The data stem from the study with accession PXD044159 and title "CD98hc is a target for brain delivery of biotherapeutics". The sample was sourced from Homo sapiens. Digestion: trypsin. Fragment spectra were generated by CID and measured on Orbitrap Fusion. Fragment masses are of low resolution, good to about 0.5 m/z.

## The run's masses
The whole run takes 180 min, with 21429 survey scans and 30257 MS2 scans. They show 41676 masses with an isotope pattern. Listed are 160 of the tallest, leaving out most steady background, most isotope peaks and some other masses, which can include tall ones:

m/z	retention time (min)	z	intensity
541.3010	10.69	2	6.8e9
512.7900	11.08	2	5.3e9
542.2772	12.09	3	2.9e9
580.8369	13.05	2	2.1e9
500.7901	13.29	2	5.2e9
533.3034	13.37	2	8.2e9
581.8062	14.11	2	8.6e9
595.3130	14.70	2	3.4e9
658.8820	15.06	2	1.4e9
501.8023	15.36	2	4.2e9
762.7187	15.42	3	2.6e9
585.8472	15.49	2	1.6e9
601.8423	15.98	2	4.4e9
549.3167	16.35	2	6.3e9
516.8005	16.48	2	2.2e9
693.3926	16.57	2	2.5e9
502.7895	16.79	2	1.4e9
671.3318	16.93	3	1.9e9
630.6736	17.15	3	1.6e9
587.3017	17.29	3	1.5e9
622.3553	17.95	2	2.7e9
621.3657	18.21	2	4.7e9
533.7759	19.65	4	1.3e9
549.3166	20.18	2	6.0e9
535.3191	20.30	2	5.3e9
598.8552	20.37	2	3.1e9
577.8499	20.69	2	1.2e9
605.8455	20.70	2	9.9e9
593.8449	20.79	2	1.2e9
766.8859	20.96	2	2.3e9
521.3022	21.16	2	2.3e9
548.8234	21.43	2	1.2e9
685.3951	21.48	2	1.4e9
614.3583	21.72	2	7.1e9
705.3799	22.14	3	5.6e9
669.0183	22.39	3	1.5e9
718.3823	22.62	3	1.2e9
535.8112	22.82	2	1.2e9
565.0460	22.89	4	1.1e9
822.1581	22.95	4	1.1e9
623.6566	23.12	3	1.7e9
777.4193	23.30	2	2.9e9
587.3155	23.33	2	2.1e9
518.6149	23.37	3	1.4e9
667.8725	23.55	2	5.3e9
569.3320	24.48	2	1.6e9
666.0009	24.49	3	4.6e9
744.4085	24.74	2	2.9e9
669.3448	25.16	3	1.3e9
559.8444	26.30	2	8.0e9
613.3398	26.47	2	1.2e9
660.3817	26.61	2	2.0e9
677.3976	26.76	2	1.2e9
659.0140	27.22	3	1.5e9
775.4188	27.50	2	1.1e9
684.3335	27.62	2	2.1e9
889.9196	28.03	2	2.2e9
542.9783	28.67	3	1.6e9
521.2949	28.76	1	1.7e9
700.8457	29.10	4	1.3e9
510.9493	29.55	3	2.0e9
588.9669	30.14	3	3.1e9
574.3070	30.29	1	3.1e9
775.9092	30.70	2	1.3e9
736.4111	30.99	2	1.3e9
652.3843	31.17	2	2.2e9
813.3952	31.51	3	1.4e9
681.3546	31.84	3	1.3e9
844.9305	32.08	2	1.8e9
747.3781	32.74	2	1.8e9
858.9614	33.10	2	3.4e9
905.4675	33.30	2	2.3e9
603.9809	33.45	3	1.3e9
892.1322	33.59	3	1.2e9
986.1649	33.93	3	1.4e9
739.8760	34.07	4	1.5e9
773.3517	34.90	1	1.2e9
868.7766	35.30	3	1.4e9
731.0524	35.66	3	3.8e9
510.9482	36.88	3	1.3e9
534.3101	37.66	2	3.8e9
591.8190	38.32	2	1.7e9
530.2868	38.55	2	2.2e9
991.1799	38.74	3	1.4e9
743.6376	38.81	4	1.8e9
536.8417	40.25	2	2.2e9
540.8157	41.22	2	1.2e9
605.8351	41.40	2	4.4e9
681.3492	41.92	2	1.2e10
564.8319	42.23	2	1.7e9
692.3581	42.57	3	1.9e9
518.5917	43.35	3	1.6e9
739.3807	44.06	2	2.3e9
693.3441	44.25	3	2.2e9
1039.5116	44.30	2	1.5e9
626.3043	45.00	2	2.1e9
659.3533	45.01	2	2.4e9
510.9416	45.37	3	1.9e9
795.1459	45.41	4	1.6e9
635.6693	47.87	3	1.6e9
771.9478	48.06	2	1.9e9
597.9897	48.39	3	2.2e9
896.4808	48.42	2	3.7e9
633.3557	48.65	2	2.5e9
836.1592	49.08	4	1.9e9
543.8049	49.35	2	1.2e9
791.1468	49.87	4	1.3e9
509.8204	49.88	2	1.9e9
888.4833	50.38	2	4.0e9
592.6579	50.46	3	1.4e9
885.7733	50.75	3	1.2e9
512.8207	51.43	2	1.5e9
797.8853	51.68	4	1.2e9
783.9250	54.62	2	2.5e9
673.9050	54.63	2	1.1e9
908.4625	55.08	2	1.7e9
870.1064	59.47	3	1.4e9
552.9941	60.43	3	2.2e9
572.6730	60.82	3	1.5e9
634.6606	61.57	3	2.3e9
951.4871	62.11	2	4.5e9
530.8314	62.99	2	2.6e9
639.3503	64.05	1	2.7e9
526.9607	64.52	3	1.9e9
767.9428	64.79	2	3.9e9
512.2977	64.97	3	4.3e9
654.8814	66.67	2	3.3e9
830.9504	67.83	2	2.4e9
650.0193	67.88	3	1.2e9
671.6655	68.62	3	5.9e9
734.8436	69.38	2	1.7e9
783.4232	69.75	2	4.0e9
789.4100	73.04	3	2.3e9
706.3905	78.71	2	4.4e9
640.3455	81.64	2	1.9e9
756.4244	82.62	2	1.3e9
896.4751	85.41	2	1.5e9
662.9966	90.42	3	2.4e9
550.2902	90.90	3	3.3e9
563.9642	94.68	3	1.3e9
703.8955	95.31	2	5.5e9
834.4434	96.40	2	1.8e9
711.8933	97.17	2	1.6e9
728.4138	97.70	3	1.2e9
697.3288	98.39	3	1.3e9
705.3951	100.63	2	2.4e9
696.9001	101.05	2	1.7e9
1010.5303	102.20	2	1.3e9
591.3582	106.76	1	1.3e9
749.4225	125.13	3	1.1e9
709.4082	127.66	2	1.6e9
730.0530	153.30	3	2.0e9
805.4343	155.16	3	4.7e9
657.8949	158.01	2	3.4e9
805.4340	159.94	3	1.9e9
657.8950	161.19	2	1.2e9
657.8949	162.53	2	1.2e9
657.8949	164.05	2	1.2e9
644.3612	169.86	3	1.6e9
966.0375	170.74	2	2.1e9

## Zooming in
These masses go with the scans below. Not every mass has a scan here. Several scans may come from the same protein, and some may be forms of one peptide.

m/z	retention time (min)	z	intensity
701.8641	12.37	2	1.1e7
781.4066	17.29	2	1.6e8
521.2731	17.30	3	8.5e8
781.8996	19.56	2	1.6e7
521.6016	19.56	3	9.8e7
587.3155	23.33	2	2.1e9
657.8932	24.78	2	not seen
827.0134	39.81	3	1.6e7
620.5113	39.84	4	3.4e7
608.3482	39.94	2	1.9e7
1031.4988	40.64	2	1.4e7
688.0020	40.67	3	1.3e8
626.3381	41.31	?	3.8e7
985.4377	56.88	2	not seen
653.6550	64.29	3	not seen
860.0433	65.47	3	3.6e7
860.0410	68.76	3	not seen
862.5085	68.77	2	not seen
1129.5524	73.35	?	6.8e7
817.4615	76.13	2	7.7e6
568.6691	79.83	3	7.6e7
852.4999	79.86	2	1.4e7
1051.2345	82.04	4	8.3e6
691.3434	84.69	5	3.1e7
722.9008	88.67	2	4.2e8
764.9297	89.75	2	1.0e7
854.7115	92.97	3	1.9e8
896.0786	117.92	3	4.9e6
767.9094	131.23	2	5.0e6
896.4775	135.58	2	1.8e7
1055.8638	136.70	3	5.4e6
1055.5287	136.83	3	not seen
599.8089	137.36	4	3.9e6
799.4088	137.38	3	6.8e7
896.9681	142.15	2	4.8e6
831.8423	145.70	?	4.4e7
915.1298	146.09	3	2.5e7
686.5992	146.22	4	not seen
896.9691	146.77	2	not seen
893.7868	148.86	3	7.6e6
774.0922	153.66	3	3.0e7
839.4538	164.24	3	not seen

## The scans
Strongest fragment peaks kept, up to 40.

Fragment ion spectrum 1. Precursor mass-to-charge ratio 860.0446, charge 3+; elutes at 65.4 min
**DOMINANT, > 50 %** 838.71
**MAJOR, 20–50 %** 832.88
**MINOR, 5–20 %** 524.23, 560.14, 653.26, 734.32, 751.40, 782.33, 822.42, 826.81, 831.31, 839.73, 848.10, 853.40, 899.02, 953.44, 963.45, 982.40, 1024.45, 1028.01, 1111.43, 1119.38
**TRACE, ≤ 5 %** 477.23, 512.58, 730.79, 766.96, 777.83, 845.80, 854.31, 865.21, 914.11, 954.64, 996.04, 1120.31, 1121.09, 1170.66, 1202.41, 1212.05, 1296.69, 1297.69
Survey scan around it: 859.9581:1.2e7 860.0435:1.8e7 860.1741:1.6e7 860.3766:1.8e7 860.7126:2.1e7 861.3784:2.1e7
Peptide call: [TMT6plex]-TQYEAMASSNM[Oxidation]HEAEEWYR (very strong, 99%)
From: Glial fibrillary acidic protein (GFAP, P14136)
Peak identities: y_3 (524.23); y_4 (653.26); y_5 (782.33); y_6 (853.40); y_7 (982.40); y_8 (1119.38); y_12²⁺ (777.83); b_4 (751.40); b_5 (822.42); b_6 (953.44); b_7 (1024.45); b_8 (1111.43); b_14²⁺ (899.02); b_15²⁺ (963.45); b_16²⁺ (1028.01); b_17²⁺ (1121.09); b_18²⁺ (1202.41); y_6 13C (854.31); y_8 13C (1120.31)

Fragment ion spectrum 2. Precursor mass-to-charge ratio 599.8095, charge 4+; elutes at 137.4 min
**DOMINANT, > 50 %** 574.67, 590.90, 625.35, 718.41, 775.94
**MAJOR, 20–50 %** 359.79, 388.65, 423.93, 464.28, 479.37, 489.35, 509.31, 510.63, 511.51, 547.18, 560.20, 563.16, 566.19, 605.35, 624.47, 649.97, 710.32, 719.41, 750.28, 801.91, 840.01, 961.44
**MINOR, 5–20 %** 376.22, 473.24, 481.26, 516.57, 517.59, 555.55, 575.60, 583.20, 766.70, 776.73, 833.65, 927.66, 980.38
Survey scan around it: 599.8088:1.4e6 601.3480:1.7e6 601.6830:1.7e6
Peptide call: [TMT6plex]-IFDLQDWTQEDERDK[TMT6plex] (very strong, 99%)
From: Succinate--CoA ligase [ADP-forming] subunit beta, mitochondrial (SUCLA2, Q9P2R7)
Peak identities: y_1 (376.22); y_9³⁺ (479.37); y_10²⁺ (775.94); y_11²⁺ (840.01); b_3 (605.35); b_6 (961.44); b_11-H2O²⁺ (801.91); y_7²⁺ or b_7²⁺ (574.67); b_4 or y_9²⁺ (718.41)

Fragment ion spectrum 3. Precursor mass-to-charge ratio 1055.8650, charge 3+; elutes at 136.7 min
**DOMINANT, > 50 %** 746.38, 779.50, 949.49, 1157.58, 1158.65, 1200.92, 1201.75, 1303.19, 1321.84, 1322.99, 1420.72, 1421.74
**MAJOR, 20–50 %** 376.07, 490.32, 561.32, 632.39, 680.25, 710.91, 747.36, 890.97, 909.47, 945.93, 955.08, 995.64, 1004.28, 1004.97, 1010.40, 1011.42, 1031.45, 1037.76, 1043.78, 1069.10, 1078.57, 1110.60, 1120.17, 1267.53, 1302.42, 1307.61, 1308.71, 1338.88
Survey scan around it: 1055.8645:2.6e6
Peptide call: [TMT6plex]-GTYEVGLEDNIGSNTEVFTYNAANK[TMT6plex] selected as M+1 (very weak, 35%); or [TMT6plex]-GTYEVGLEDNIGSN[Deamidated]TEVFTYNAANK[TMT6plex] (very weak, 30%); or [TMT6plex]-GTYEVGLEDN[Deamidated]IGSNTEVFTYNAANK[TMT6plex] (very weak, 20%)
From: Nidogen-2 (NID2, Q14112)
Peak identities (first sequence): y_2 (490.32); y_3 (561.32); y_4 (632.39); y_5 (746.38); y_6 (909.47); y_7 (1010.40); y_8 (1157.58); b_4 (680.25); b_5 (779.50); b_7 (949.49); b_8 (1078.57); b_11 (1420.72); b_16²⁺ (955.08); b_17²⁺ (1004.97); b_21²⁺ (1267.53); b_16-H2O²⁺ (945.93); b_17-H2O²⁺ (995.64); b_18-H2O²⁺ (1069.10); b_10 or y_22²⁺ (1307.61); b_11 13C (1421.74)

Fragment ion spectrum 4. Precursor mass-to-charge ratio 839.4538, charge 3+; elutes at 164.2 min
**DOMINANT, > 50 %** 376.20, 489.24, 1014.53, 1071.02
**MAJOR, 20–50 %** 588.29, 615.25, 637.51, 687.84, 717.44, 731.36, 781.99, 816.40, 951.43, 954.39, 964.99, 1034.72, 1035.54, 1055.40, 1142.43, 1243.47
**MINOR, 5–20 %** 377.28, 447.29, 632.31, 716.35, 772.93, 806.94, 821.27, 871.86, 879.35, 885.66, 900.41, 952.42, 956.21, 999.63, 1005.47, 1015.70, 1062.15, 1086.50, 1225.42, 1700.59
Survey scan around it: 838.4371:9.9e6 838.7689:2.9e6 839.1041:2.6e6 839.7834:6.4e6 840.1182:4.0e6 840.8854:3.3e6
Peptide call: VEEQEPELTSTPNFVVEVIK[TMT6plex] (strong, 90%)
From: Complement component 1 Q subcomponent-binding protein, mitochondrial (C1QBP, Q07021)
Peak identities: y_1 (376.20); y_2 (489.24); y_3 (588.29); y_4 (717.44); y_5 (816.40); y_9²⁺ (637.51); y_10²⁺ (687.84); y_11²⁺ (731.36); y_12²⁺ (781.99); y_15²⁺ (951.43); b_5 (615.25); b_8 (954.39); b_9 (1055.40); b_10 (1142.43); b_11 (1243.47); b_15 (1700.59); b_16²⁺ (900.41); b_17²⁺ (964.99); b_18²⁺ (1014.53); b_19²⁺ (1071.02); y_12-H2O²⁺ (772.93); b_11-H2O (1225.42); b_18-H2O²⁺ (1005.47); b_19-H2O²⁺ (1062.15); y_1 13C (377.28)

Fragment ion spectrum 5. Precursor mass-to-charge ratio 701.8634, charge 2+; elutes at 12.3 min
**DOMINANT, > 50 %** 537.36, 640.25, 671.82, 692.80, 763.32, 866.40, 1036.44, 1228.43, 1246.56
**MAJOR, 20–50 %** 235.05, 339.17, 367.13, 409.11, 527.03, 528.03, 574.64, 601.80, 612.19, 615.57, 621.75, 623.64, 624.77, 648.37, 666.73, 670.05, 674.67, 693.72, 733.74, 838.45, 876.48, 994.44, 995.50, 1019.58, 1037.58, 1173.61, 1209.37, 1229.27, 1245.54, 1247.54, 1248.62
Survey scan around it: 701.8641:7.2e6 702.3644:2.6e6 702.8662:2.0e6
Peptide call: [TMT6plex]-HC[Carbamidomethyl]LPEGAPHR (very strong, 99%)
From: Nidogen-2 (NID2, Q14112)
Peak identities: y_3 (409.11); y_5 (537.36); y_7 (763.32); y_8 (876.48); y_9 (1036.44); b_1 (367.13); b_2 (527.03); b_3 (640.25); b_5 (866.40); b_7 (994.44); b_9 (1228.43); a_1 (339.17); a_3 (612.19); precursor-H2O²⁺ (692.80); b_7 13C (995.50); y_9 13C (1037.58); b_9 13C (1229.27)

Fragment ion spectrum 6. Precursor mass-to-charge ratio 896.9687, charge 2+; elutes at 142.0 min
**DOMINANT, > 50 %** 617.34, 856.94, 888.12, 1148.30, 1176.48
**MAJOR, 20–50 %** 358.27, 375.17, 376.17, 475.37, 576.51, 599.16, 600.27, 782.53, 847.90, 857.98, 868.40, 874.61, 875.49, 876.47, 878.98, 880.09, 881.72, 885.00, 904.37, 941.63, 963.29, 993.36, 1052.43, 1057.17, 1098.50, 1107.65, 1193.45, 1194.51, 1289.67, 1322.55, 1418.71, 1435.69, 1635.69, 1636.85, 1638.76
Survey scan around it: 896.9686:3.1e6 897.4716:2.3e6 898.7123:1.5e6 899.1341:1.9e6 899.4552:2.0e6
Peptide call: [TMT6plex]-QLQ[Deamidated]SLTC[Carbamidomethyl]DLESLR (strong, 85%)
From: Glial fibrillary acidic protein (GFAP, P14136)
Peak identities: y_3 (375.17); y_5 (617.34); y_8 (993.36); y_10 (1193.45); y_11 (1322.55); y_12 (1435.69); b_3 (600.27); b_8 (1176.48); b_9 (1289.67); b_10 (1418.71); b_5-H2O (782.53); precursor-H2O²⁺ (888.12); y_10 13C (1194.51)

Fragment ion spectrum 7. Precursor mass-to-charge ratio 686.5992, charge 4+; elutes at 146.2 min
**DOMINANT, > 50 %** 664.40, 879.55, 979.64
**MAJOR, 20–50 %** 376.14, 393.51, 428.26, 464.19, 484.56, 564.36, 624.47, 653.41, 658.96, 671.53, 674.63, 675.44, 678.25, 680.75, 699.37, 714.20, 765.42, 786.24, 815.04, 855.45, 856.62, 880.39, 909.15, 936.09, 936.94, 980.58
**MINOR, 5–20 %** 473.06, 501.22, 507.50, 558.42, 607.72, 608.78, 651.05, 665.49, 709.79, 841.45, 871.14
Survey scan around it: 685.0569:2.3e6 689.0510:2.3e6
Peptide call: [TMT6plex]-DGVADVSIEDSVISLSGDHC[Carbamidomethyl]IIGR (strong, 90%)
From: Superoxide dismutase [Cu-Zn] (SOD1, P00441)
Peak identities: y_8²⁺ (464.19); y_10²⁺ (564.36); y_12²⁺ (664.40); y_13²⁺ (714.20); y_15²⁺ (815.04); y_16²⁺ (879.55); y_17²⁺ (936.09); y_17³⁺ (624.47); y_18²⁺ (979.64); b_3 (501.22); b_6 (786.24); b_13²⁺ (765.42); b_16²⁺ (909.15); b_7-H2O (855.45); b_15-H2O²⁺ (856.62)

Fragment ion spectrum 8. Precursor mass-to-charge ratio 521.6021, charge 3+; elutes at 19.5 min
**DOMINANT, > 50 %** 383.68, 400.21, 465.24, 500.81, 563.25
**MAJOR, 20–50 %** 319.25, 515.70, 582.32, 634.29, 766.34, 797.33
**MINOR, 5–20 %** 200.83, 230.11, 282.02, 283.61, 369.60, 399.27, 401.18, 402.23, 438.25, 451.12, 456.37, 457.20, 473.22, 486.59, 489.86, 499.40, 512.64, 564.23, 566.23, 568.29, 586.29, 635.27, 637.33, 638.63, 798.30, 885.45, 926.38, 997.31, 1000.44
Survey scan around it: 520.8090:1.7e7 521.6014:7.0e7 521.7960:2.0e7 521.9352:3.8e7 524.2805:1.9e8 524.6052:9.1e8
Peptide call: [TMT6plex]-HAQAQ[Deamidated]YAYPGAR (very strong, 99%)
From: Nidogen-2 (NID2, Q14112)
Peak identities: y_4 (400.21); y_4²⁺ (200.83); y_5 (563.25); y_5²⁺ (282.02); y_6 (634.29); y_7 (797.33); y_7²⁺ (399.27); y_8 (926.38); y_9 (997.31); y_9²⁺ (499.40); b_2 (438.25); b_3 (566.23); b_3²⁺ (283.61); b_4 (637.33); b_4²⁺ (319.25); b_5 (766.34); b_5²⁺ (383.68); b_6²⁺ (465.24); b_7 (1000.44); b_7²⁺ (500.81); b_8²⁺ (582.32); b_6-H2O²⁺ (456.37); precursor-H2O³⁺ (515.70); y_4 13C (401.18); y_5 13C (564.23); y_6 13C (635.27); y_7 13C (798.30)

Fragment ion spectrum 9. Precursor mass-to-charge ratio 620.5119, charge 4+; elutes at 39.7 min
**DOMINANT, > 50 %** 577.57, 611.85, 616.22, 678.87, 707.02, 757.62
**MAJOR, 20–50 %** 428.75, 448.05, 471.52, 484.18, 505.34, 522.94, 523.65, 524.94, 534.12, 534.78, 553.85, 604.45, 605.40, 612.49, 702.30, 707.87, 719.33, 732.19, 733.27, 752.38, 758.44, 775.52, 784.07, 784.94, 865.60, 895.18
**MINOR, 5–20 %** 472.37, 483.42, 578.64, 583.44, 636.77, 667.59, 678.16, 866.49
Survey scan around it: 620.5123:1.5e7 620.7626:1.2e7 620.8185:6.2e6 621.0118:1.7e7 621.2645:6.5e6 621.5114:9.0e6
Peptide call: HAFC[Carbamidomethyl]TDYATGFC[Carbamidomethyl]C[Carbamidomethyl]HC[Carbamidomethyl]QSK[TMT6plex] (weak, 50%)
From: Nidogen-2 (NID2, Q14112), if the peptide is right
Peak identities: y_9²⁺ (707.02); y_10²⁺ (757.62); y_10³⁺ (505.34); y_12³⁺ (583.44); b_6 (732.19); b_7 (895.18); b_9²⁺ (534.12); precursor-H2O⁴⁺ (616.22)

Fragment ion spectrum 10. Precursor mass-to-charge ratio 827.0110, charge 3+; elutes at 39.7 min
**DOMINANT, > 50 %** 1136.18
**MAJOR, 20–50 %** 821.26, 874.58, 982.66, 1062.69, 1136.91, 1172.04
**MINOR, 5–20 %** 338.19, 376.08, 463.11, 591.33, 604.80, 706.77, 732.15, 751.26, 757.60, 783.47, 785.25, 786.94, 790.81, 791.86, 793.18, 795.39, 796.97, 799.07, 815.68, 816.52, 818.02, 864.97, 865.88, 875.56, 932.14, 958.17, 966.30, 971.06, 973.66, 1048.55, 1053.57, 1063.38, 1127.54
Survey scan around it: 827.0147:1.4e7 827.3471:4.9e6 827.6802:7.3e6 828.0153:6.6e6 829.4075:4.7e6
Peptide call: HAFC[Carbamidomethyl]TDYATGFC[Carbamidomethyl]C[Carbamidomethyl]HC[Carbamidomethyl]QSK[TMT6plex] (very strong, 99%)
From: Nidogen-2 (NID2, Q14112)
Peak identities: y_2 (463.11); y_3 (591.33); y_4 (751.26); y_6 (1048.55); y_7²⁺ (604.80); y_9²⁺ (706.77); y_11²⁺ (793.18); y_12²⁺ (874.58); y_13²⁺ (932.14); y_14²⁺ (982.66); y_15²⁺ (1062.69); y_16²⁺ (1136.18); b_6 (732.15); b_8 (966.30); b_14²⁺ (864.97); y_15-H2O²⁺ (1053.57); b_3-H2O (338.19); y_10²⁺ or y_16³⁺ (757.60); precursor-H2O³⁺ (821.26)

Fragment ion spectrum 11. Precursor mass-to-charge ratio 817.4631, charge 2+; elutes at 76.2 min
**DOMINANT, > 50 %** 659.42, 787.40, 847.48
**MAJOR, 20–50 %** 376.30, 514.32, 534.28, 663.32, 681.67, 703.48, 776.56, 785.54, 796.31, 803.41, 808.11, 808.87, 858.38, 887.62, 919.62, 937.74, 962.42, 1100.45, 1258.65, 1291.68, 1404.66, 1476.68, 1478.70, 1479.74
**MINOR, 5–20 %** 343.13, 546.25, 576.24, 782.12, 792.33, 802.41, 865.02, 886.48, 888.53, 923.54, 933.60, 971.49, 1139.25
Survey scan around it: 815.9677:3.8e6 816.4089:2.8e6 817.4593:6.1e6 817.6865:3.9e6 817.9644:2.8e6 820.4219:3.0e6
Peptide call: [TMT6plex]-LGNSADALESAK[TMT6plex] (very strong, 99%)
From: Peroxisomal membrane protein 11B (PEX11B, O96011)
Peak identities: y_1 (376.30); y_3 (534.28); y_4 (663.32); y_5 (776.56); y_6 (847.48); y_7 (962.42); y_11 (1291.68); b_1 (343.13); b_3 (514.32); b_6 (787.40); b_7 (858.38); b_8 (971.49); b_9 (1100.45); b_11 (1258.65); precursor-H2O²⁺ (808.87)

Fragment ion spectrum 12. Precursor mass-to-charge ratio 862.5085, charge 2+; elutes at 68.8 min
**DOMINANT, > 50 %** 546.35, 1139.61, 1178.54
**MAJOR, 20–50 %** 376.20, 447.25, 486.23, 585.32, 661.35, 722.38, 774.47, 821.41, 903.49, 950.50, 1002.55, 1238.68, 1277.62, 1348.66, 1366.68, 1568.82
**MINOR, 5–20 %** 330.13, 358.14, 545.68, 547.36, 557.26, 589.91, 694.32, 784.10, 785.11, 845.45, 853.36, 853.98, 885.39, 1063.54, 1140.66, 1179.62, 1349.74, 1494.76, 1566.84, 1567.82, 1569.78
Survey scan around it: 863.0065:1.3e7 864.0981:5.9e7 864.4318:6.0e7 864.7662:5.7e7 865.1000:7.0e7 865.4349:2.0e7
Peptide call: [TMT6plex]-QQVHVELDVAK[TMT6plex] (very strong, 99%)
From: Glial fibrillary acidic protein (GFAP, P14136)
Peak identities: y_1 (376.20); y_2 (447.25); y_3 (546.35); y_4 (661.35); y_5 (774.47); y_6 (903.49); y_7 (1002.55); y_8 (1139.61); y_9 (1238.68); y_10 (1366.68); b_1 (358.14); b_2 (486.23); b_3 (585.32); b_4 (722.38); b_5 (821.41); b_6 (950.50); b_7 (1063.54); b_8 (1178.54); b_8²⁺ (589.91); b_9 (1277.62); b_10 (1348.66); y_6-H2O (885.39); a_1 (330.13); a_3 (557.26); a_4 (694.32); precursor-H2O²⁺ (853.36); y_3 13C (547.36); y_8 13C (1140.66); b_8 13C (1179.62)

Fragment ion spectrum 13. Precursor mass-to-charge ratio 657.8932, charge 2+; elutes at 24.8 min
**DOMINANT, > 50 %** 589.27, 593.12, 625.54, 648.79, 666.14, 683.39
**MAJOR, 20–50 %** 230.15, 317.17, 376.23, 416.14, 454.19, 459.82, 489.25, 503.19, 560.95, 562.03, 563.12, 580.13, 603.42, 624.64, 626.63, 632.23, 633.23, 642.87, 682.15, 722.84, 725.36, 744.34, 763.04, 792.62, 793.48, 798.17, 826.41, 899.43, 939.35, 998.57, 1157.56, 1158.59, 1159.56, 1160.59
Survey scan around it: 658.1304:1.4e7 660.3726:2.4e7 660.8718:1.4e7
Peptide call: [TMT6plex]-SVSEGHLK[TMT6plex] (very strong, 99%)
From: Glial fibrillary acidic protein (GFAP, P14136)
Peak identities: y_1 (376.23); y_2 (489.25); y_4 (683.39); y_6 (899.43); y_7 (998.57); b_1 (317.17); b_2 (416.14); b_3 (503.19); b_4 (632.23); b_6 (826.41); b_7 (939.35); precursor-H2O²⁺ (648.79); b_4 13C (633.23)

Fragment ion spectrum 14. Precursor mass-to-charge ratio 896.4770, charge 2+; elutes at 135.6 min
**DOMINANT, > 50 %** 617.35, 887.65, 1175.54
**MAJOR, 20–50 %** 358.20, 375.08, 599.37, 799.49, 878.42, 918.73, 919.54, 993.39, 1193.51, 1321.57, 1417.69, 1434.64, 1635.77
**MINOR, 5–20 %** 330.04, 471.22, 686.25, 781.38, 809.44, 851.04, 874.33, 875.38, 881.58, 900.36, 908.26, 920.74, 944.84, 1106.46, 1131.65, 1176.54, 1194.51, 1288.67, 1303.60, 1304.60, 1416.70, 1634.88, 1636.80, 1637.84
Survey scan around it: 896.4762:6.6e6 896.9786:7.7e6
Compared with scan 6, the neutral mass is about 0.98 Da lighter. Recurring here: scan 6's y_3, y_5, y_8 and y_10.
Peptide call: [TMT6plex]-QLQSLTC[Carbamidomethyl]DLESLR (very strong, 99%)
From: Glial fibrillary acidic protein (GFAP, P14136)
Peak identities: y_3 (375.08); y_5 (617.35); y_8 (993.39); y_9 (1106.46); y_10 (1193.51); y_11 (1321.57); y_12 (1434.64); b_1 (358.20); b_2 (471.22); b_3 (599.37); b_4 (686.25); b_5 (799.49); b_6 (900.36); b_8 (1175.54); b_9 (1288.67); b_10 (1417.69); y_7-H2O (874.33); y_11-H2O (1303.60); y_11-NH3 (1304.60); y_12-H2O (1416.70); b_5-H2O (781.38); a_1 (330.04); precursor-H2O²⁺ (887.65); y_10 13C (1194.51)

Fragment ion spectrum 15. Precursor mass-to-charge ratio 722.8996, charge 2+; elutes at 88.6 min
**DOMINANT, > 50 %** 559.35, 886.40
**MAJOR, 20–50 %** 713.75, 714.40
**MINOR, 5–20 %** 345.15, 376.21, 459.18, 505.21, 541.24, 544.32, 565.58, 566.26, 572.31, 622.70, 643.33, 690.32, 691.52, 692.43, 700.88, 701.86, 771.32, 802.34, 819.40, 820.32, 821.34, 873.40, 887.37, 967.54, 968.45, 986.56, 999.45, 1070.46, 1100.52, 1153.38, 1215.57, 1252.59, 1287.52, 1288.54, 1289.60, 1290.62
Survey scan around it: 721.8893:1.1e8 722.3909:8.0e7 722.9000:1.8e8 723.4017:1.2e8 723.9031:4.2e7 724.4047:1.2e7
Peptide call: [TMT6plex]-DNLAQDLATVR (very strong, 99%)
From: Glial fibrillary acidic protein (GFAP, P14136)
Peak identities: y_5 (559.35); y_7 (802.34); y_8 (873.40); y_9 (986.56); y_10 (1100.52); b_1 (345.15); b_2 (459.18); b_3 (572.31); b_4 (643.33); b_5 (771.32); b_6 (886.40); b_7 (999.45); b_8 (1070.46); y_5-H2O (541.24); b_10-H2O (1252.59); a_3 (544.32); precursor-H2O²⁺ (713.75); b_6 13C (887.37)

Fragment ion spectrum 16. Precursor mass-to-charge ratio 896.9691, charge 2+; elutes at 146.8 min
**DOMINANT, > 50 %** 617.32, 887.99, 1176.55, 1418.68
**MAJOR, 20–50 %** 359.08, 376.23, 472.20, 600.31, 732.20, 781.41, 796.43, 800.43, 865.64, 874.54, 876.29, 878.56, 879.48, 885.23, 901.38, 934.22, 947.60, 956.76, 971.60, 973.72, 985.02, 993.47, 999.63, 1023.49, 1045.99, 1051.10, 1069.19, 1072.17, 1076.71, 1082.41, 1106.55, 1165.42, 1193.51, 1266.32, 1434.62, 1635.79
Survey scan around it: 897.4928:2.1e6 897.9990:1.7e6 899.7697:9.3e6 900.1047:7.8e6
The same precursor as scan 6, but 5 min later. A modification may sit on another residue here, which would move the fragments between the two sites. The peaks in common include scan 6's b_3, b_8, b_10, y_5, y_8 and y_10.
Peptide call: [TMT6plex]-Q[Deamidated]LQSLTC[Carbamidomethyl]DLESLR (very strong, 99%)
From: Glial fibrillary acidic protein (GFAP, P14136)
Peak identities: y_5 (617.32); y_6 (732.20); y_8 (993.47); y_9 (1106.55); y_10 (1193.51); y_12 (1434.62); b_1 (359.08); b_2 (472.20); b_3 (600.31); b_5 (800.43); b_6 (901.38); b_8 (1176.55); b_10 (1418.68); precursor-H2O²⁺ (887.99)

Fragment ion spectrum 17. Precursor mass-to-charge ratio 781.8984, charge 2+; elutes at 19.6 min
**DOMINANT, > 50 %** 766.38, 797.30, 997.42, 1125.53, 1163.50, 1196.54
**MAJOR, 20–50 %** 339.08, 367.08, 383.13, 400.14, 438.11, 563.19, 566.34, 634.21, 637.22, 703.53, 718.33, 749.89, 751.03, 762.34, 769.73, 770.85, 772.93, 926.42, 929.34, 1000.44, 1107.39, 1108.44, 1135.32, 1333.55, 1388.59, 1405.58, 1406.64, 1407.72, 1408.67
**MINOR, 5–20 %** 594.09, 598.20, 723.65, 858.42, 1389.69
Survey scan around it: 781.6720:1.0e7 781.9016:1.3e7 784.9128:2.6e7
The same neutral mass as scan 8, at another charge and at about the same time. Recurring here: that scan's b_5, b_7, y_4, y_5, y_6, y_7, y_8 and y_9.
Peptide call: [TMT6plex]-HAQAQ[Deamidated]YAYPGAR (very strong, 99%)
From: Nidogen-2 (NID2, Q14112)
Peak identities: y_4 (400.14); y_5 (563.19); y_6 (634.21); y_7 (797.30); y_8 (926.42); y_9 (997.42); y_10 (1125.53); y_11 (1196.54); b_1 (367.08); b_2 (438.11); b_3 (566.34); b_4 (637.22); b_5 (766.38); b_6 (929.34); b_7 (1000.44); b_8 (1163.50); b_11 (1388.59); y_4-NH3 (383.13); y_10-NH3 (1108.44); a_1 (339.08); precursor-H2O²⁺ (772.93); b_11 13C (1389.69)

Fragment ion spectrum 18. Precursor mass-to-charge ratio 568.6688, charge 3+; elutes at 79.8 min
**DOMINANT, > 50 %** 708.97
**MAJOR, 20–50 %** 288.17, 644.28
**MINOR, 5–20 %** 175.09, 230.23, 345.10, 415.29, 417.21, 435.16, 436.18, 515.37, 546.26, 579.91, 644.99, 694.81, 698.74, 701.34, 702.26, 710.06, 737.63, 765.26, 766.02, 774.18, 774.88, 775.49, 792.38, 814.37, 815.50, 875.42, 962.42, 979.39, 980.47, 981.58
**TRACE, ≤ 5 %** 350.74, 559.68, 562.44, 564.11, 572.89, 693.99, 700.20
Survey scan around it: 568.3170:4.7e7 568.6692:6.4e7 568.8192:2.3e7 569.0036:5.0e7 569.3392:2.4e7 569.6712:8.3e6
Peptide call: [TMT6plex]-K[TMT6plex]IESLEEEIR (very strong, 99%)
From: Glial fibrillary acidic protein (GFAP, P14136)
Peak identities: y_1 (175.09); y_2 (288.17); y_3 (417.21); y_4 (546.26); y_7 (875.42); b_2²⁺ (350.74); b_3²⁺ (415.29); b_5²⁺ (515.37); b_6²⁺ (579.91); b_7²⁺ (644.28); b_8²⁺ (708.97)

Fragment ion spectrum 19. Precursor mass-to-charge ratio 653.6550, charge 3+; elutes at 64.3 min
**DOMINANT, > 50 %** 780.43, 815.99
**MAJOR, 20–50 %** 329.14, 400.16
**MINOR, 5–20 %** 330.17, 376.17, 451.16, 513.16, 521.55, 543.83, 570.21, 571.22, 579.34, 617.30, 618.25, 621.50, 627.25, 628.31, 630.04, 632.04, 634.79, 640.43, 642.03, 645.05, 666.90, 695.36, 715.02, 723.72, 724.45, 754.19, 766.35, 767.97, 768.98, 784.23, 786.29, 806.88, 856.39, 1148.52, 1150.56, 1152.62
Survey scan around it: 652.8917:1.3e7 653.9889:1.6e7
Peptide call: [TMT6plex]-SYVSSGEM[Oxidation]M[Oxidation]VGGLAPGR (strong, 90%)
From: Glial fibrillary acidic protein (GFAP, P14136)
Peak identities: y_3 (329.14); y_4 (400.16); y_5 (513.16); y_6 (570.21); y_7 (627.25); b_3 (579.34); b_8²⁺ (543.83); b_9²⁺ (617.30); b_10²⁺ (666.90); b_11²⁺ (695.36); b_12²⁺ (723.72); b_13²⁺ (780.43); b_14²⁺ (815.99); y_9-NH3 (856.39); b_14-H2O²⁺ (806.88); y_7 13C (628.31)

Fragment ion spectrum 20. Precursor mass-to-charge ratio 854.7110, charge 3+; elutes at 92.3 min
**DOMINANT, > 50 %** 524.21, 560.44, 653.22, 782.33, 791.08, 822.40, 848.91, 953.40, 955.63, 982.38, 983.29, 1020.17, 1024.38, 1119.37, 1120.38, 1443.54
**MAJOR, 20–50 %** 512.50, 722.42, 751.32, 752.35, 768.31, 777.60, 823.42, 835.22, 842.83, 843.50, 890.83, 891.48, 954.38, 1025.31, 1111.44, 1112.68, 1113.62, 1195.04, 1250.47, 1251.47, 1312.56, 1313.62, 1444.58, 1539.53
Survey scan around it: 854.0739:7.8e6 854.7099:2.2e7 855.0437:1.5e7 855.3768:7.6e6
Relative to scan 1, this peptide measures about 16.00 Da lighter. Recurring here: that scan's b_6, b_7, b_8, y_3, y_4, y_5, y_7 and y_8. Shifted by that mass, divided by the ion's charge: that scan's b_14²⁺ to 890.83, b_15²⁺ to 955.63, b_16²⁺ to 1020.17.
Peptide call: [TMT6plex]-TQYEAMASSNMHEAEEWYR (very strong, 99%)
From: Glial fibrillary acidic protein (GFAP, P14136)
Peak identities: y_3 (524.21); y_4 (653.22); y_5 (782.33); y_7 (982.38); y_8 (1119.37); y_8²⁺ (560.44); y_9 (1250.47); b_4 (751.32); b_5 (822.40); b_6 (953.40); b_7 (1024.38); b_8 (1111.44); b_10 (1312.56); b_11 (1443.54); b_11²⁺ (722.42); b_12²⁺ (791.08); b_14²⁺ (890.83); b_15²⁺ (955.63); b_16²⁺ (1020.17); precursor-H2O³⁺ (848.91); b_5 13C (823.42); b_6 13C (954.38); y_7 13C (983.29); b_7 13C (1025.31); y_8 13C (1120.38); b_10 13C (1313.62); b_11 13C (1444.58)

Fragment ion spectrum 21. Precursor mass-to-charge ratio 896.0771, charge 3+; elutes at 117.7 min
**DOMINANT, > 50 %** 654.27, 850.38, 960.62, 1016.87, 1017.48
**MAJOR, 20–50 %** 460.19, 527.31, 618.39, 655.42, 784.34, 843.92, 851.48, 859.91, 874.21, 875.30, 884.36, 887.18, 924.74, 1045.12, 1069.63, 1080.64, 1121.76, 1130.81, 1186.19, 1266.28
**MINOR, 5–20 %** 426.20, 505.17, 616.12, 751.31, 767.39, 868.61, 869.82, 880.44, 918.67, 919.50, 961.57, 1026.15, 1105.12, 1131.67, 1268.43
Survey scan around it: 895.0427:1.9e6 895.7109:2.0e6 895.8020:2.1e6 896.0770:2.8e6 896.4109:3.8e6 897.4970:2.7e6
Peptide call: [TMT6plex]-DDQYVPQC[Carbamidomethyl]DDLGHFIPLQC[Carbamidomethyl]H (strong, 90%)
From: Nidogen-2 (NID2, Q14112)
Peak identities: y_5 (654.27); y_6 (767.39); b_2 (460.19); b_4 (751.31); b_5 (850.38); b_8²⁺ (618.39); b_13²⁺ (887.18); b_14²⁺ (960.62); b_15²⁺ (1016.87); b_18²⁺ (1186.19); b_19²⁺ (1266.28); y_18-H2O²⁺ (1105.12); y_5 13C (655.42); b_5 13C (851.48)

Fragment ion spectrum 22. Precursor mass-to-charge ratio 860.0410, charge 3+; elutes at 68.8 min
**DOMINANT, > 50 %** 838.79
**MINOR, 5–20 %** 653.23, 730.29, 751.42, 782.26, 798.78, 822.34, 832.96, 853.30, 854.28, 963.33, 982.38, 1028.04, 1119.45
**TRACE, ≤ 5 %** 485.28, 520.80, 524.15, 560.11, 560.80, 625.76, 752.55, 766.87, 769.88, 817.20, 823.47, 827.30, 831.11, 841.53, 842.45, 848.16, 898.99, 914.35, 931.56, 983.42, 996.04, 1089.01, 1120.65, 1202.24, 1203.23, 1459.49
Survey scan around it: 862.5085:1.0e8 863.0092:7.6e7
Same precursor as scan 1, but 3 min later. A modification may sit on another residue here, which would move the fragments between the two sites. Recurring here: scan 1's b_15²⁺, b_16²⁺, y_3, y_4, y_5, y_6, y_7 and y_8.
Peptide call: [TMT6plex]-TQYEAM[Oxidation]ASSNMHEAEEWYR (very strong, 99%)
From: Glial fibrillary acidic protein (GFAP, P14136)
Peak identities: y_3 (524.15); y_4 (653.23); y_5 (782.26); y_6 (853.30); y_7 (982.38); y_8 (1119.45); y_9²⁺ (625.76); y_12²⁺ (769.88); y_15²⁺ (914.35); b_4 (751.42); b_5 (822.34); b_11 (1459.49); b_11²⁺ (730.29); b_12²⁺ (798.78); b_14²⁺ (898.99); b_15²⁺ (963.33); b_16²⁺ (1028.04); b_4 13C (752.55); b_5 13C (823.47); y_7 13C (983.42)

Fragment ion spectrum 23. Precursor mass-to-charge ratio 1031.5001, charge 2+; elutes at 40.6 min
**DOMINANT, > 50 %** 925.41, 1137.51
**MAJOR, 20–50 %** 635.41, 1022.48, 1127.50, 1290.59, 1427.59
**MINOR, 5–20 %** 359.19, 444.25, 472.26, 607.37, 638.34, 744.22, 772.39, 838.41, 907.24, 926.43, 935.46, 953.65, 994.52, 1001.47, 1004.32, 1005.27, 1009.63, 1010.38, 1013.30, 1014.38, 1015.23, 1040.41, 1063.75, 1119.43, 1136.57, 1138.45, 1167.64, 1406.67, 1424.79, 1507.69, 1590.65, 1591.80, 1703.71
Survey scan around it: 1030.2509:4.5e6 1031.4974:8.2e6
Peptide call: [TMT6plex]-ELYHYSDSTVTSTSSR (very strong, 99%)
From: Nidogen-2 (NID2, Q14112)
Peak identities: y_6 (638.34); y_8 (838.41); y_9 (925.41); y_10 (1040.41); y_11 (1127.50); y_12 (1290.59); y_13 (1427.59); y_14 (1590.65); y_15 (1703.71); b_1 (359.19); b_2 (472.26); b_3 (635.41); b_4 (772.39); b_5 (935.46); b_7 (1137.51); b_10 (1424.79); b_7-H2O (1119.43); b_10-H2O (1406.67); b_11-H2O (1507.69); a_2 (444.25); a_3 (607.37); a_6 (994.52); y_9 13C (926.43); b_7 13C (1138.45); y_14 13C (1591.80)

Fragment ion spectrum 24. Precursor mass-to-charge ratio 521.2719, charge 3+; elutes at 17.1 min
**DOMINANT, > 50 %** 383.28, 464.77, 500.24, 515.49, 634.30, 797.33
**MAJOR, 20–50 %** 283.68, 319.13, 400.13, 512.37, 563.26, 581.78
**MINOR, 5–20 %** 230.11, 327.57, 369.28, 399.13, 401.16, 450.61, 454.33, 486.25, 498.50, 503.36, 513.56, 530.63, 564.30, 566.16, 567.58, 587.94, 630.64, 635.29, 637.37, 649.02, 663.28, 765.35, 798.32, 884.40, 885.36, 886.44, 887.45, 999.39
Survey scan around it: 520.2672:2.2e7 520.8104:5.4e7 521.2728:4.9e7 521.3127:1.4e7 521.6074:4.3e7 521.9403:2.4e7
Against scan 17, the neutral mass is about 0.99 Da lighter. Recurring here: scan 17's b_3, b_4, y_4, y_5, y_6 and y_7.
Peptide call: [TMT6plex]-HAQAQYAYPGAR (very strong, 99%)
From: Nidogen-2 (NID2, Q14112)
Peak identities: y_4 (400.13); y_5 (563.26); y_6 (634.30); y_7 (797.33); y_7²⁺ (399.13); b_3 (566.16); b_3²⁺ (283.68); b_4 (637.37); b_4²⁺ (319.13); b_5 (765.35); b_5²⁺ (383.28); b_6²⁺ (464.77); b_7 (999.39); b_7²⁺ (500.24); b_8²⁺ (581.78); b_9²⁺ (630.64); precursor-H2O³⁺ (515.49); y_4 13C (401.16); y_5 13C (564.30); y_6 13C (635.29); y_7 13C (798.32)

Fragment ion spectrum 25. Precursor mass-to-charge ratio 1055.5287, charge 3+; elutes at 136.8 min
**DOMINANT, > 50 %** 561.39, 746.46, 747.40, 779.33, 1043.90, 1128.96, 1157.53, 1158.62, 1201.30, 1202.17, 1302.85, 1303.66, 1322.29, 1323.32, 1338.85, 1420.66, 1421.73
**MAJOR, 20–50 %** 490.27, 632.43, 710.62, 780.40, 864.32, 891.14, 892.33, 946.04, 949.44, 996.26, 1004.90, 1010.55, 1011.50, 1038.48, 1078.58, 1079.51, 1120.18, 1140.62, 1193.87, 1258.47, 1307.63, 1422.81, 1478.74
Peptide call: [TMT6plex]-GTYEVGLEDNIGSNTEVFTYNAANK[TMT6plex] (very strong, 99%)
From: Nidogen-2 (NID2, Q14112)
Peak identities: y_2 (490.27); y_3 (561.39); y_4 (632.43); y_5 (746.46); y_7 (1010.55); y_8 (1157.53); y_17²⁺ (1043.90); y_20²⁺ (1193.87); b_5 (779.33); b_7 (949.44); b_8 (1078.58); b_11 (1420.66); b_17²⁺ (1004.90); b_19²⁺ (1128.96); b_22²⁺ (1302.85); b_20-H2O²⁺ (1201.30); b_10 or y_22²⁺ (1307.63); b_5 13C (780.40); b_8 13C (1079.51)

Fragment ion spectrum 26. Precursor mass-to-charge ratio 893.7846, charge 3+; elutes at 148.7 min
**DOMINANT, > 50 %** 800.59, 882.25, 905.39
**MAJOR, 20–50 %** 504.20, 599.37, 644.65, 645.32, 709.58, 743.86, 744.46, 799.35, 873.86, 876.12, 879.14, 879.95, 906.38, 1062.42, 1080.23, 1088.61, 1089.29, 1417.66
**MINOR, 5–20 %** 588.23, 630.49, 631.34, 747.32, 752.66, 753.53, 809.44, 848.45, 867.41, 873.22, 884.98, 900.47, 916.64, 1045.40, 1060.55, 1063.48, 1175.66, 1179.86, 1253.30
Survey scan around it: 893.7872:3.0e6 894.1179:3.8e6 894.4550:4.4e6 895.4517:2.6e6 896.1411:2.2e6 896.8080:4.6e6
Relative to scan 14, this peptide measures about 887.39 Da heavier. Shared peaks include scan 14's b_3, b_5, b_6 and b_10.
Peptide call: [TMT6plex]-QLQSLTC[Carbamidomethyl]DLESLR[Deamidated]GTNESLER (strong, 90%)
From: Glial fibrillary acidic protein (GFAP, P14136)
Peak identities: y_4 (504.20); y_6 (747.32); y_7 (848.45); y_8 (905.39); y_9 (1062.42); b_3 (599.37); b_5 (799.35); b_6 (900.47); b_7 (1060.55); b_10 (1417.66); b_10²⁺ (709.58); b_12²⁺ (809.44); b_14²⁺ (916.64); b_17²⁺ (1088.61); b_20²⁺ (1253.30); y_9-NH3 (1045.40); b_12-H2O²⁺ (800.59); b_13-H2O²⁺ (879.14); b_11-H2O²⁺ or y_13-H2O²⁺ (743.86); y_13²⁺ or b_11²⁺ (752.66); y_10 or b_8 (1175.66); y_8 13C (906.38); y_9 13C (1063.48)

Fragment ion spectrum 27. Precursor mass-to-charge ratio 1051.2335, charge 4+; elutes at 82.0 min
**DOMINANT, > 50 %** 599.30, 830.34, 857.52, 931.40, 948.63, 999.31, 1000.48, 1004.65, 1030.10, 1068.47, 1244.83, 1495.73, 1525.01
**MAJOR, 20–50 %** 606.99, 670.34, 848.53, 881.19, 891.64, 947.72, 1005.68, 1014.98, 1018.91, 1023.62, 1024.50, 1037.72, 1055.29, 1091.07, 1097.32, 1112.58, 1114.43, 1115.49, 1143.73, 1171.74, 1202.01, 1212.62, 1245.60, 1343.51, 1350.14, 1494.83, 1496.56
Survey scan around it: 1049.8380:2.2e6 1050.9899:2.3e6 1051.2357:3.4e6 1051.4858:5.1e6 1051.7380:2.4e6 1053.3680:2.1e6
Peptide call: [TMT6plex]-SGYEFADDRHTC[Carbamidomethyl]ILITPPANPC[Carbamidomethyl]EDGSHTC[Carbamidomethyl]APAGQAR selected as M+1 (strong, 85%); or [TMT6plex]-SGYEFADDRHTC[Carbamidomethyl]ILITPPAN[Deamidated]PC[Carbamidomethyl]EDGSHTC[Carbamidomethyl]APAGQAR (very weak, 5%)
From: Nidogen-2 (NID2, Q14112)
Peak identities (first sequence): y_6 (599.30); y_7 (670.34); y_8 (830.34); y_9 (931.40); y_10 (1068.47); y_12 (1212.62); y_21²⁺ (1097.32); y_28³⁺ (1030.10); b_8 (1114.43); b_13²⁺ (891.64); b_15²⁺ (1004.65); b_20²⁺ (1244.83); b_27³⁺ (1091.07); b_8 13C (1115.49)

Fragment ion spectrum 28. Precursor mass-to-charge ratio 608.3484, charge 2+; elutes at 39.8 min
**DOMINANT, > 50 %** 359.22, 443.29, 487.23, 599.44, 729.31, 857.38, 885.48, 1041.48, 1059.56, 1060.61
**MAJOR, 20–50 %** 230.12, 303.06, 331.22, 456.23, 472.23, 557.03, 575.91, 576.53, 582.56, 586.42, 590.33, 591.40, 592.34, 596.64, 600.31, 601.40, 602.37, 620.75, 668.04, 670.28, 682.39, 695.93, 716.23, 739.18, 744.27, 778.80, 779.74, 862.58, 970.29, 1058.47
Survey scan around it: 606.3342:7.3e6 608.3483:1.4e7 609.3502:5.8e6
Peptide call: [TMT6plex]-ELQEALGAR (moderate, 80%); or [TMT6plex]-ELQEQLAR (very weak, 5%)
Peak identities (first sequence): y_3 (303.06); y_5 (487.23); y_7 (744.27); y_8 (857.38); b_1 (359.22); b_2 (472.23); b_4 (729.31); b_8 (1041.48); a_1 (331.22); precursor-H2O²⁺ (599.44)

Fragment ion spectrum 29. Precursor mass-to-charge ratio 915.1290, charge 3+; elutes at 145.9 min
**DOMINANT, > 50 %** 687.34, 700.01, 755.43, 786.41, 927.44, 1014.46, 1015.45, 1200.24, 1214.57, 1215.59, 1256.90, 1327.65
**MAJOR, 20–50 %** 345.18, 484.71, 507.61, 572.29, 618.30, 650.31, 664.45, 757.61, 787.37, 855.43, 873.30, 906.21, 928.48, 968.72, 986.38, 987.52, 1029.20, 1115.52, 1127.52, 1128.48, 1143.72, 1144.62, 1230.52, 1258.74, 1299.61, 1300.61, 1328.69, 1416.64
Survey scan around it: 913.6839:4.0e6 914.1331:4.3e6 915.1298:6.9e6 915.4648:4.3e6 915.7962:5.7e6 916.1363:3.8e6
Peptide call: [TMT6plex]-DGVADVSIEDSVISLSGDHC[Carbamidomethyl]IIGR (very strong, 99%)
From: Superoxide dismutase [Cu-Zn] (SOD1, P00441)
Peak identities: y_5 (618.30); y_6 (755.43); y_8 (927.44); y_9 (1014.46); y_9²⁺ (507.61); y_10 (1127.52); y_11 (1214.57); y_12 (1327.65); y_12²⁺ (664.45); y_14²⁺ (757.61); y_19²⁺ (1029.20); b_4 (572.29); b_5 (687.34); b_6 (786.41); b_7 (873.30); b_9 (1115.52); b_10 (1230.52); b_12 (1416.64); b_20²⁺ (1143.72); b_22²⁺ (1256.90); b_7-H2O (855.43); b_11-H2O (1299.61); b_12-H2O²⁺ (700.01); y_3 or b_1 (345.18); y_23²⁺ or b_21²⁺ (1200.24); b_6 13C (787.37); y_8 13C (928.48); y_9 13C (1015.45); y_10 13C (1128.48); y_11 13C (1215.59); b_11-H2O 13C (1300.61); y_12 13C (1328.69)

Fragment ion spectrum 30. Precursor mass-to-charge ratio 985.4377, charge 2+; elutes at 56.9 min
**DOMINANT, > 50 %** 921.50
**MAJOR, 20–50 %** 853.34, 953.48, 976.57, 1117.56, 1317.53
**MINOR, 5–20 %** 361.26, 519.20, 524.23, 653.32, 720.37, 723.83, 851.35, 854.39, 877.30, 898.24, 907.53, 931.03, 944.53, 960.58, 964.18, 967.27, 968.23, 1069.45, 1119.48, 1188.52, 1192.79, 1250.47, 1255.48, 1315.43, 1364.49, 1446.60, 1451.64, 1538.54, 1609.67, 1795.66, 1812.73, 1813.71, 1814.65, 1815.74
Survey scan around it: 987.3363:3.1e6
Relative to scan 20, the neutral mass is about 592.25 Da lighter. The peaks in common include that scan's y_3, y_4, y_8 and y_9. Moved by the same mass, divided by the ion's charge: that scan's b_6 to 361.26 (b_1 here), b_8 to 519.20 (b_3 here), b_10 to 720.37 (b_5 here), b_11 to 851.35 (b_6 here), b_16²⁺ to 723.83 (b_11²⁺ here).
Peptide call: [TMT6plex]-MASSNMHEAEEWYR (very strong, 99%)
From: Glial fibrillary acidic protein (GFAP, P14136)
Peak identities: y_3 (524.23); y_4 (653.32); y_6 (853.34); y_8 (1119.48); y_9 (1250.47); y_10 (1364.49); y_11 (1451.64); y_12 (1538.54); y_13 (1609.67); b_1 (361.26); b_3 (519.20); b_5 (720.37); b_6 (851.35); b_8 (1117.56); b_9 (1188.52); b_10 (1317.53); b_11 (1446.60); b_11²⁺ (723.83); b_13 (1795.66); precursor-H2O²⁺ (976.57); y_6 13C (854.39)

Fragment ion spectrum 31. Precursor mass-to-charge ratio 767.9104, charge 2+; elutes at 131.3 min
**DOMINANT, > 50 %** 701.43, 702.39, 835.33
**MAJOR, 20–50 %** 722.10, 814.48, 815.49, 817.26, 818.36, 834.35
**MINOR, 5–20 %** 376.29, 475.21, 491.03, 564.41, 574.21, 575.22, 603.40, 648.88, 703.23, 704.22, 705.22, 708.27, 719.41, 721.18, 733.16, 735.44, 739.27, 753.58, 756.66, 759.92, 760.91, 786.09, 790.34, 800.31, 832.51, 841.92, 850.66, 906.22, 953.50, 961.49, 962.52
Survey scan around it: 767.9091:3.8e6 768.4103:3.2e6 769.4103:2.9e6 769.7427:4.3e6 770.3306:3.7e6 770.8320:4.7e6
Peptide call: NAC[Carbamidomethyl]DLFIPLDK[TMT6plex] (very strong, 99%)
From: Peroxisomal membrane protein 11B (PEX11B, O96011)
Peak identities: y_1 (376.29); y_4 (701.43); y_5 (814.48); y_6 (961.49); b_5 (574.21); b_6 (721.18); b_7 (834.35); b_6-NH3 (704.22)

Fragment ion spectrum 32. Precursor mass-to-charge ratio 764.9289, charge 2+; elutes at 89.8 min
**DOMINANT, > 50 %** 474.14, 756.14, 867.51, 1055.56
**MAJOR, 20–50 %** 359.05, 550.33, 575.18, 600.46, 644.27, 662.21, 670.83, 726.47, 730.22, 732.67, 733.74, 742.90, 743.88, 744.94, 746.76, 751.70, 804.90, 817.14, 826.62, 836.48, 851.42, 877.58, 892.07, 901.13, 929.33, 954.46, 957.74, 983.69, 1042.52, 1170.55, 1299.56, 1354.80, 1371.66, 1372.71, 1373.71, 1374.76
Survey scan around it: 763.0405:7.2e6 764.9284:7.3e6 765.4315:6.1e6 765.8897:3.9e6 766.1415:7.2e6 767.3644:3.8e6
Peptide call: [TMT6plex]-EDTSPAVLGLAAR (very strong, 99%)
From: Nidogen-2 (NID2, Q14112)
Peak identities: y_6 (600.46); y_9 (867.51); y_10 (954.46); y_11 (1055.56); y_12 (1170.55); b_1 (359.05); b_2 (474.14); b_3 (575.18); b_4 (662.21); b_7 (929.33); b_8 (1042.52); b_4-H2O (644.27); precursor-H2O²⁺ (756.14)

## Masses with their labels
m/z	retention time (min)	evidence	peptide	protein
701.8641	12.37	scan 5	[TMT6plex]-HC[Carbamidomethyl]LPEGAPHR	NID2
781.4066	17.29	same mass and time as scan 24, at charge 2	[TMT6plex]-HAQAQYAYPGAR	NID2
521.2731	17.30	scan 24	[TMT6plex]-HAQAQYAYPGAR	NID2
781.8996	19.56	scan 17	[TMT6plex]-HAQAQ[Deamidated]YAYPGAR	NID2
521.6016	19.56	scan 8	[TMT6plex]-HAQAQ[Deamidated]YAYPGAR	NID2
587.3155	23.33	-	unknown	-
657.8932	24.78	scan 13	[TMT6plex]-SVSEGHLK[TMT6plex]	GFAP
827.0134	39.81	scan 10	HAFC[Carbamidomethyl]TDYATGFC[Carbamidomethyl]C[Carbamidomethyl]HC[Carbamidomethyl]QSK[TMT6plex]	NID2
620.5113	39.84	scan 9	HAFC[Carbamidomethyl]TDYATGFC[Carbamidomethyl]C[Carbamidomethyl]HC[Carbamidomethyl]QSK[TMT6plex] (uncertain)	NID2, if the peptide is right
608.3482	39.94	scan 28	[TMT6plex]-ELQEALGAR (uncertain)	-
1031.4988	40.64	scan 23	[TMT6plex]-ELYHYSDSTVTSTSSR	NID2
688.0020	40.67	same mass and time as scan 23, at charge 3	[TMT6plex]-ELYHYSDSTVTSTSSR	NID2
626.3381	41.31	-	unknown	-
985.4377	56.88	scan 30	[TMT6plex]-MASSNMHEAEEWYR	GFAP
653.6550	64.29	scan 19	[TMT6plex]-SYVSSGEM[Oxidation]M[Oxidation]VGGLAPGR	GFAP
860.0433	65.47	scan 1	[TMT6plex]-TQYEAMASSNM[Oxidation]HEAEEWYR	GFAP
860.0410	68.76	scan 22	[TMT6plex]-TQYEAM[Oxidation]ASSNMHEAEEWYR	GFAP
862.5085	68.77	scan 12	[TMT6plex]-QQVHVELDVAK[TMT6plex]	GFAP
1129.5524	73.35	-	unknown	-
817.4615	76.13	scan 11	[TMT6plex]-LGNSADALESAK[TMT6plex]	PEX11B
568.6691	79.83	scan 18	[TMT6plex]-K[TMT6plex]IESLEEEIR	GFAP
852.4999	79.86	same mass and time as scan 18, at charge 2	[TMT6plex]-K[TMT6plex]IESLEEEIR	GFAP
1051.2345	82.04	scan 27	[TMT6plex]-SGYEFADDRHTC[Carbamidomethyl]ILITPPANPC[Carbamidomethyl]EDGSHTC[Carbamidomethyl]APAGQAR selected as M+1	NID2
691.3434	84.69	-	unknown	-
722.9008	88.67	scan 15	[TMT6plex]-DNLAQDLATVR	GFAP
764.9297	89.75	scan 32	[TMT6plex]-EDTSPAVLGLAAR	NID2
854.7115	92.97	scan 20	[TMT6plex]-TQYEAMASSNMHEAEEWYR	GFAP
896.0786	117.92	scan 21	[TMT6plex]-DDQYVPQC[Carbamidomethyl]DDLGHFIPLQC[Carbamidomethyl]H	NID2
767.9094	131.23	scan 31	NAC[Carbamidomethyl]DLFIPLDK[TMT6plex]	PEX11B
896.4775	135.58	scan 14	[TMT6plex]-QLQSLTC[Carbamidomethyl]DLESLR	GFAP
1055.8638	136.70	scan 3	[TMT6plex]-GTYEVGLEDNIGSNTEVFTYNAANK[TMT6plex] selected as M+1 (modification uncertain)	NID2
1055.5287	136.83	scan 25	[TMT6plex]-GTYEVGLEDNIGSNTEVFTYNAANK[TMT6plex]	NID2
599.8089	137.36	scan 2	[TMT6plex]-IFDLQDWTQEDERDK[TMT6plex]	SUCLA2
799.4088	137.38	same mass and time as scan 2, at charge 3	[TMT6plex]-IFDLQDWTQEDERDK[TMT6plex]	SUCLA2
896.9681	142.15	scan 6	[TMT6plex]-QLQ[Deamidated]SLTC[Carbamidomethyl]DLESLR	GFAP
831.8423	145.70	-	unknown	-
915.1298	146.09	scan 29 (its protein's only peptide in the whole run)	[TMT6plex]-DGVADVSIEDSVISLSGDHC[Carbamidomethyl]IIGR	SOD1 (rests on one peptide)
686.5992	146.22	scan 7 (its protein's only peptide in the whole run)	[TMT6plex]-DGVADVSIEDSVISLSGDHC[Carbamidomethyl]IIGR	SOD1 (rests on one peptide)
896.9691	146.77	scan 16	[TMT6plex]-Q[Deamidated]LQSLTC[Carbamidomethyl]DLESLR	GFAP
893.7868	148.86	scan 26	[TMT6plex]-QLQSLTC[Carbamidomethyl]DLESLR[Deamidated]GTNESLER	GFAP
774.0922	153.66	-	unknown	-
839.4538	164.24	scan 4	VEEQEPELTSTPNFVVEVIK[TMT6plex]	C1QBP

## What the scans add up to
- Scans 1, 6, 12, 13, 14, 15, 16, 18, 19, 20, 22, 26 and 30: 9 peptides of Glial fibrillary acidic protein (GFAP, P14136). These scans cover residues 13-29, 142-152, 189-198, 218-228, 240-258, 288-308 and 398-405 of its 432 residues.
- Scans 3, 5, 8, 10, 17, 21, 23, 24, 25, 27 and 32: 8 peptides of Nidogen-2 (NID2, Q14112). These scans cover residues 126-138, 461-485, 498-515, 522-531, 668-683, 831-866, 946-957 and 1036-1055 of its 1375 residues. Scan 9 may belong here too.
- Scans 11 and 31: 2 peptides of Peroxisomal membrane protein 11B (PEX11B, O96011). These scans cover residues 61-72 and 214-224 of its 259 residues.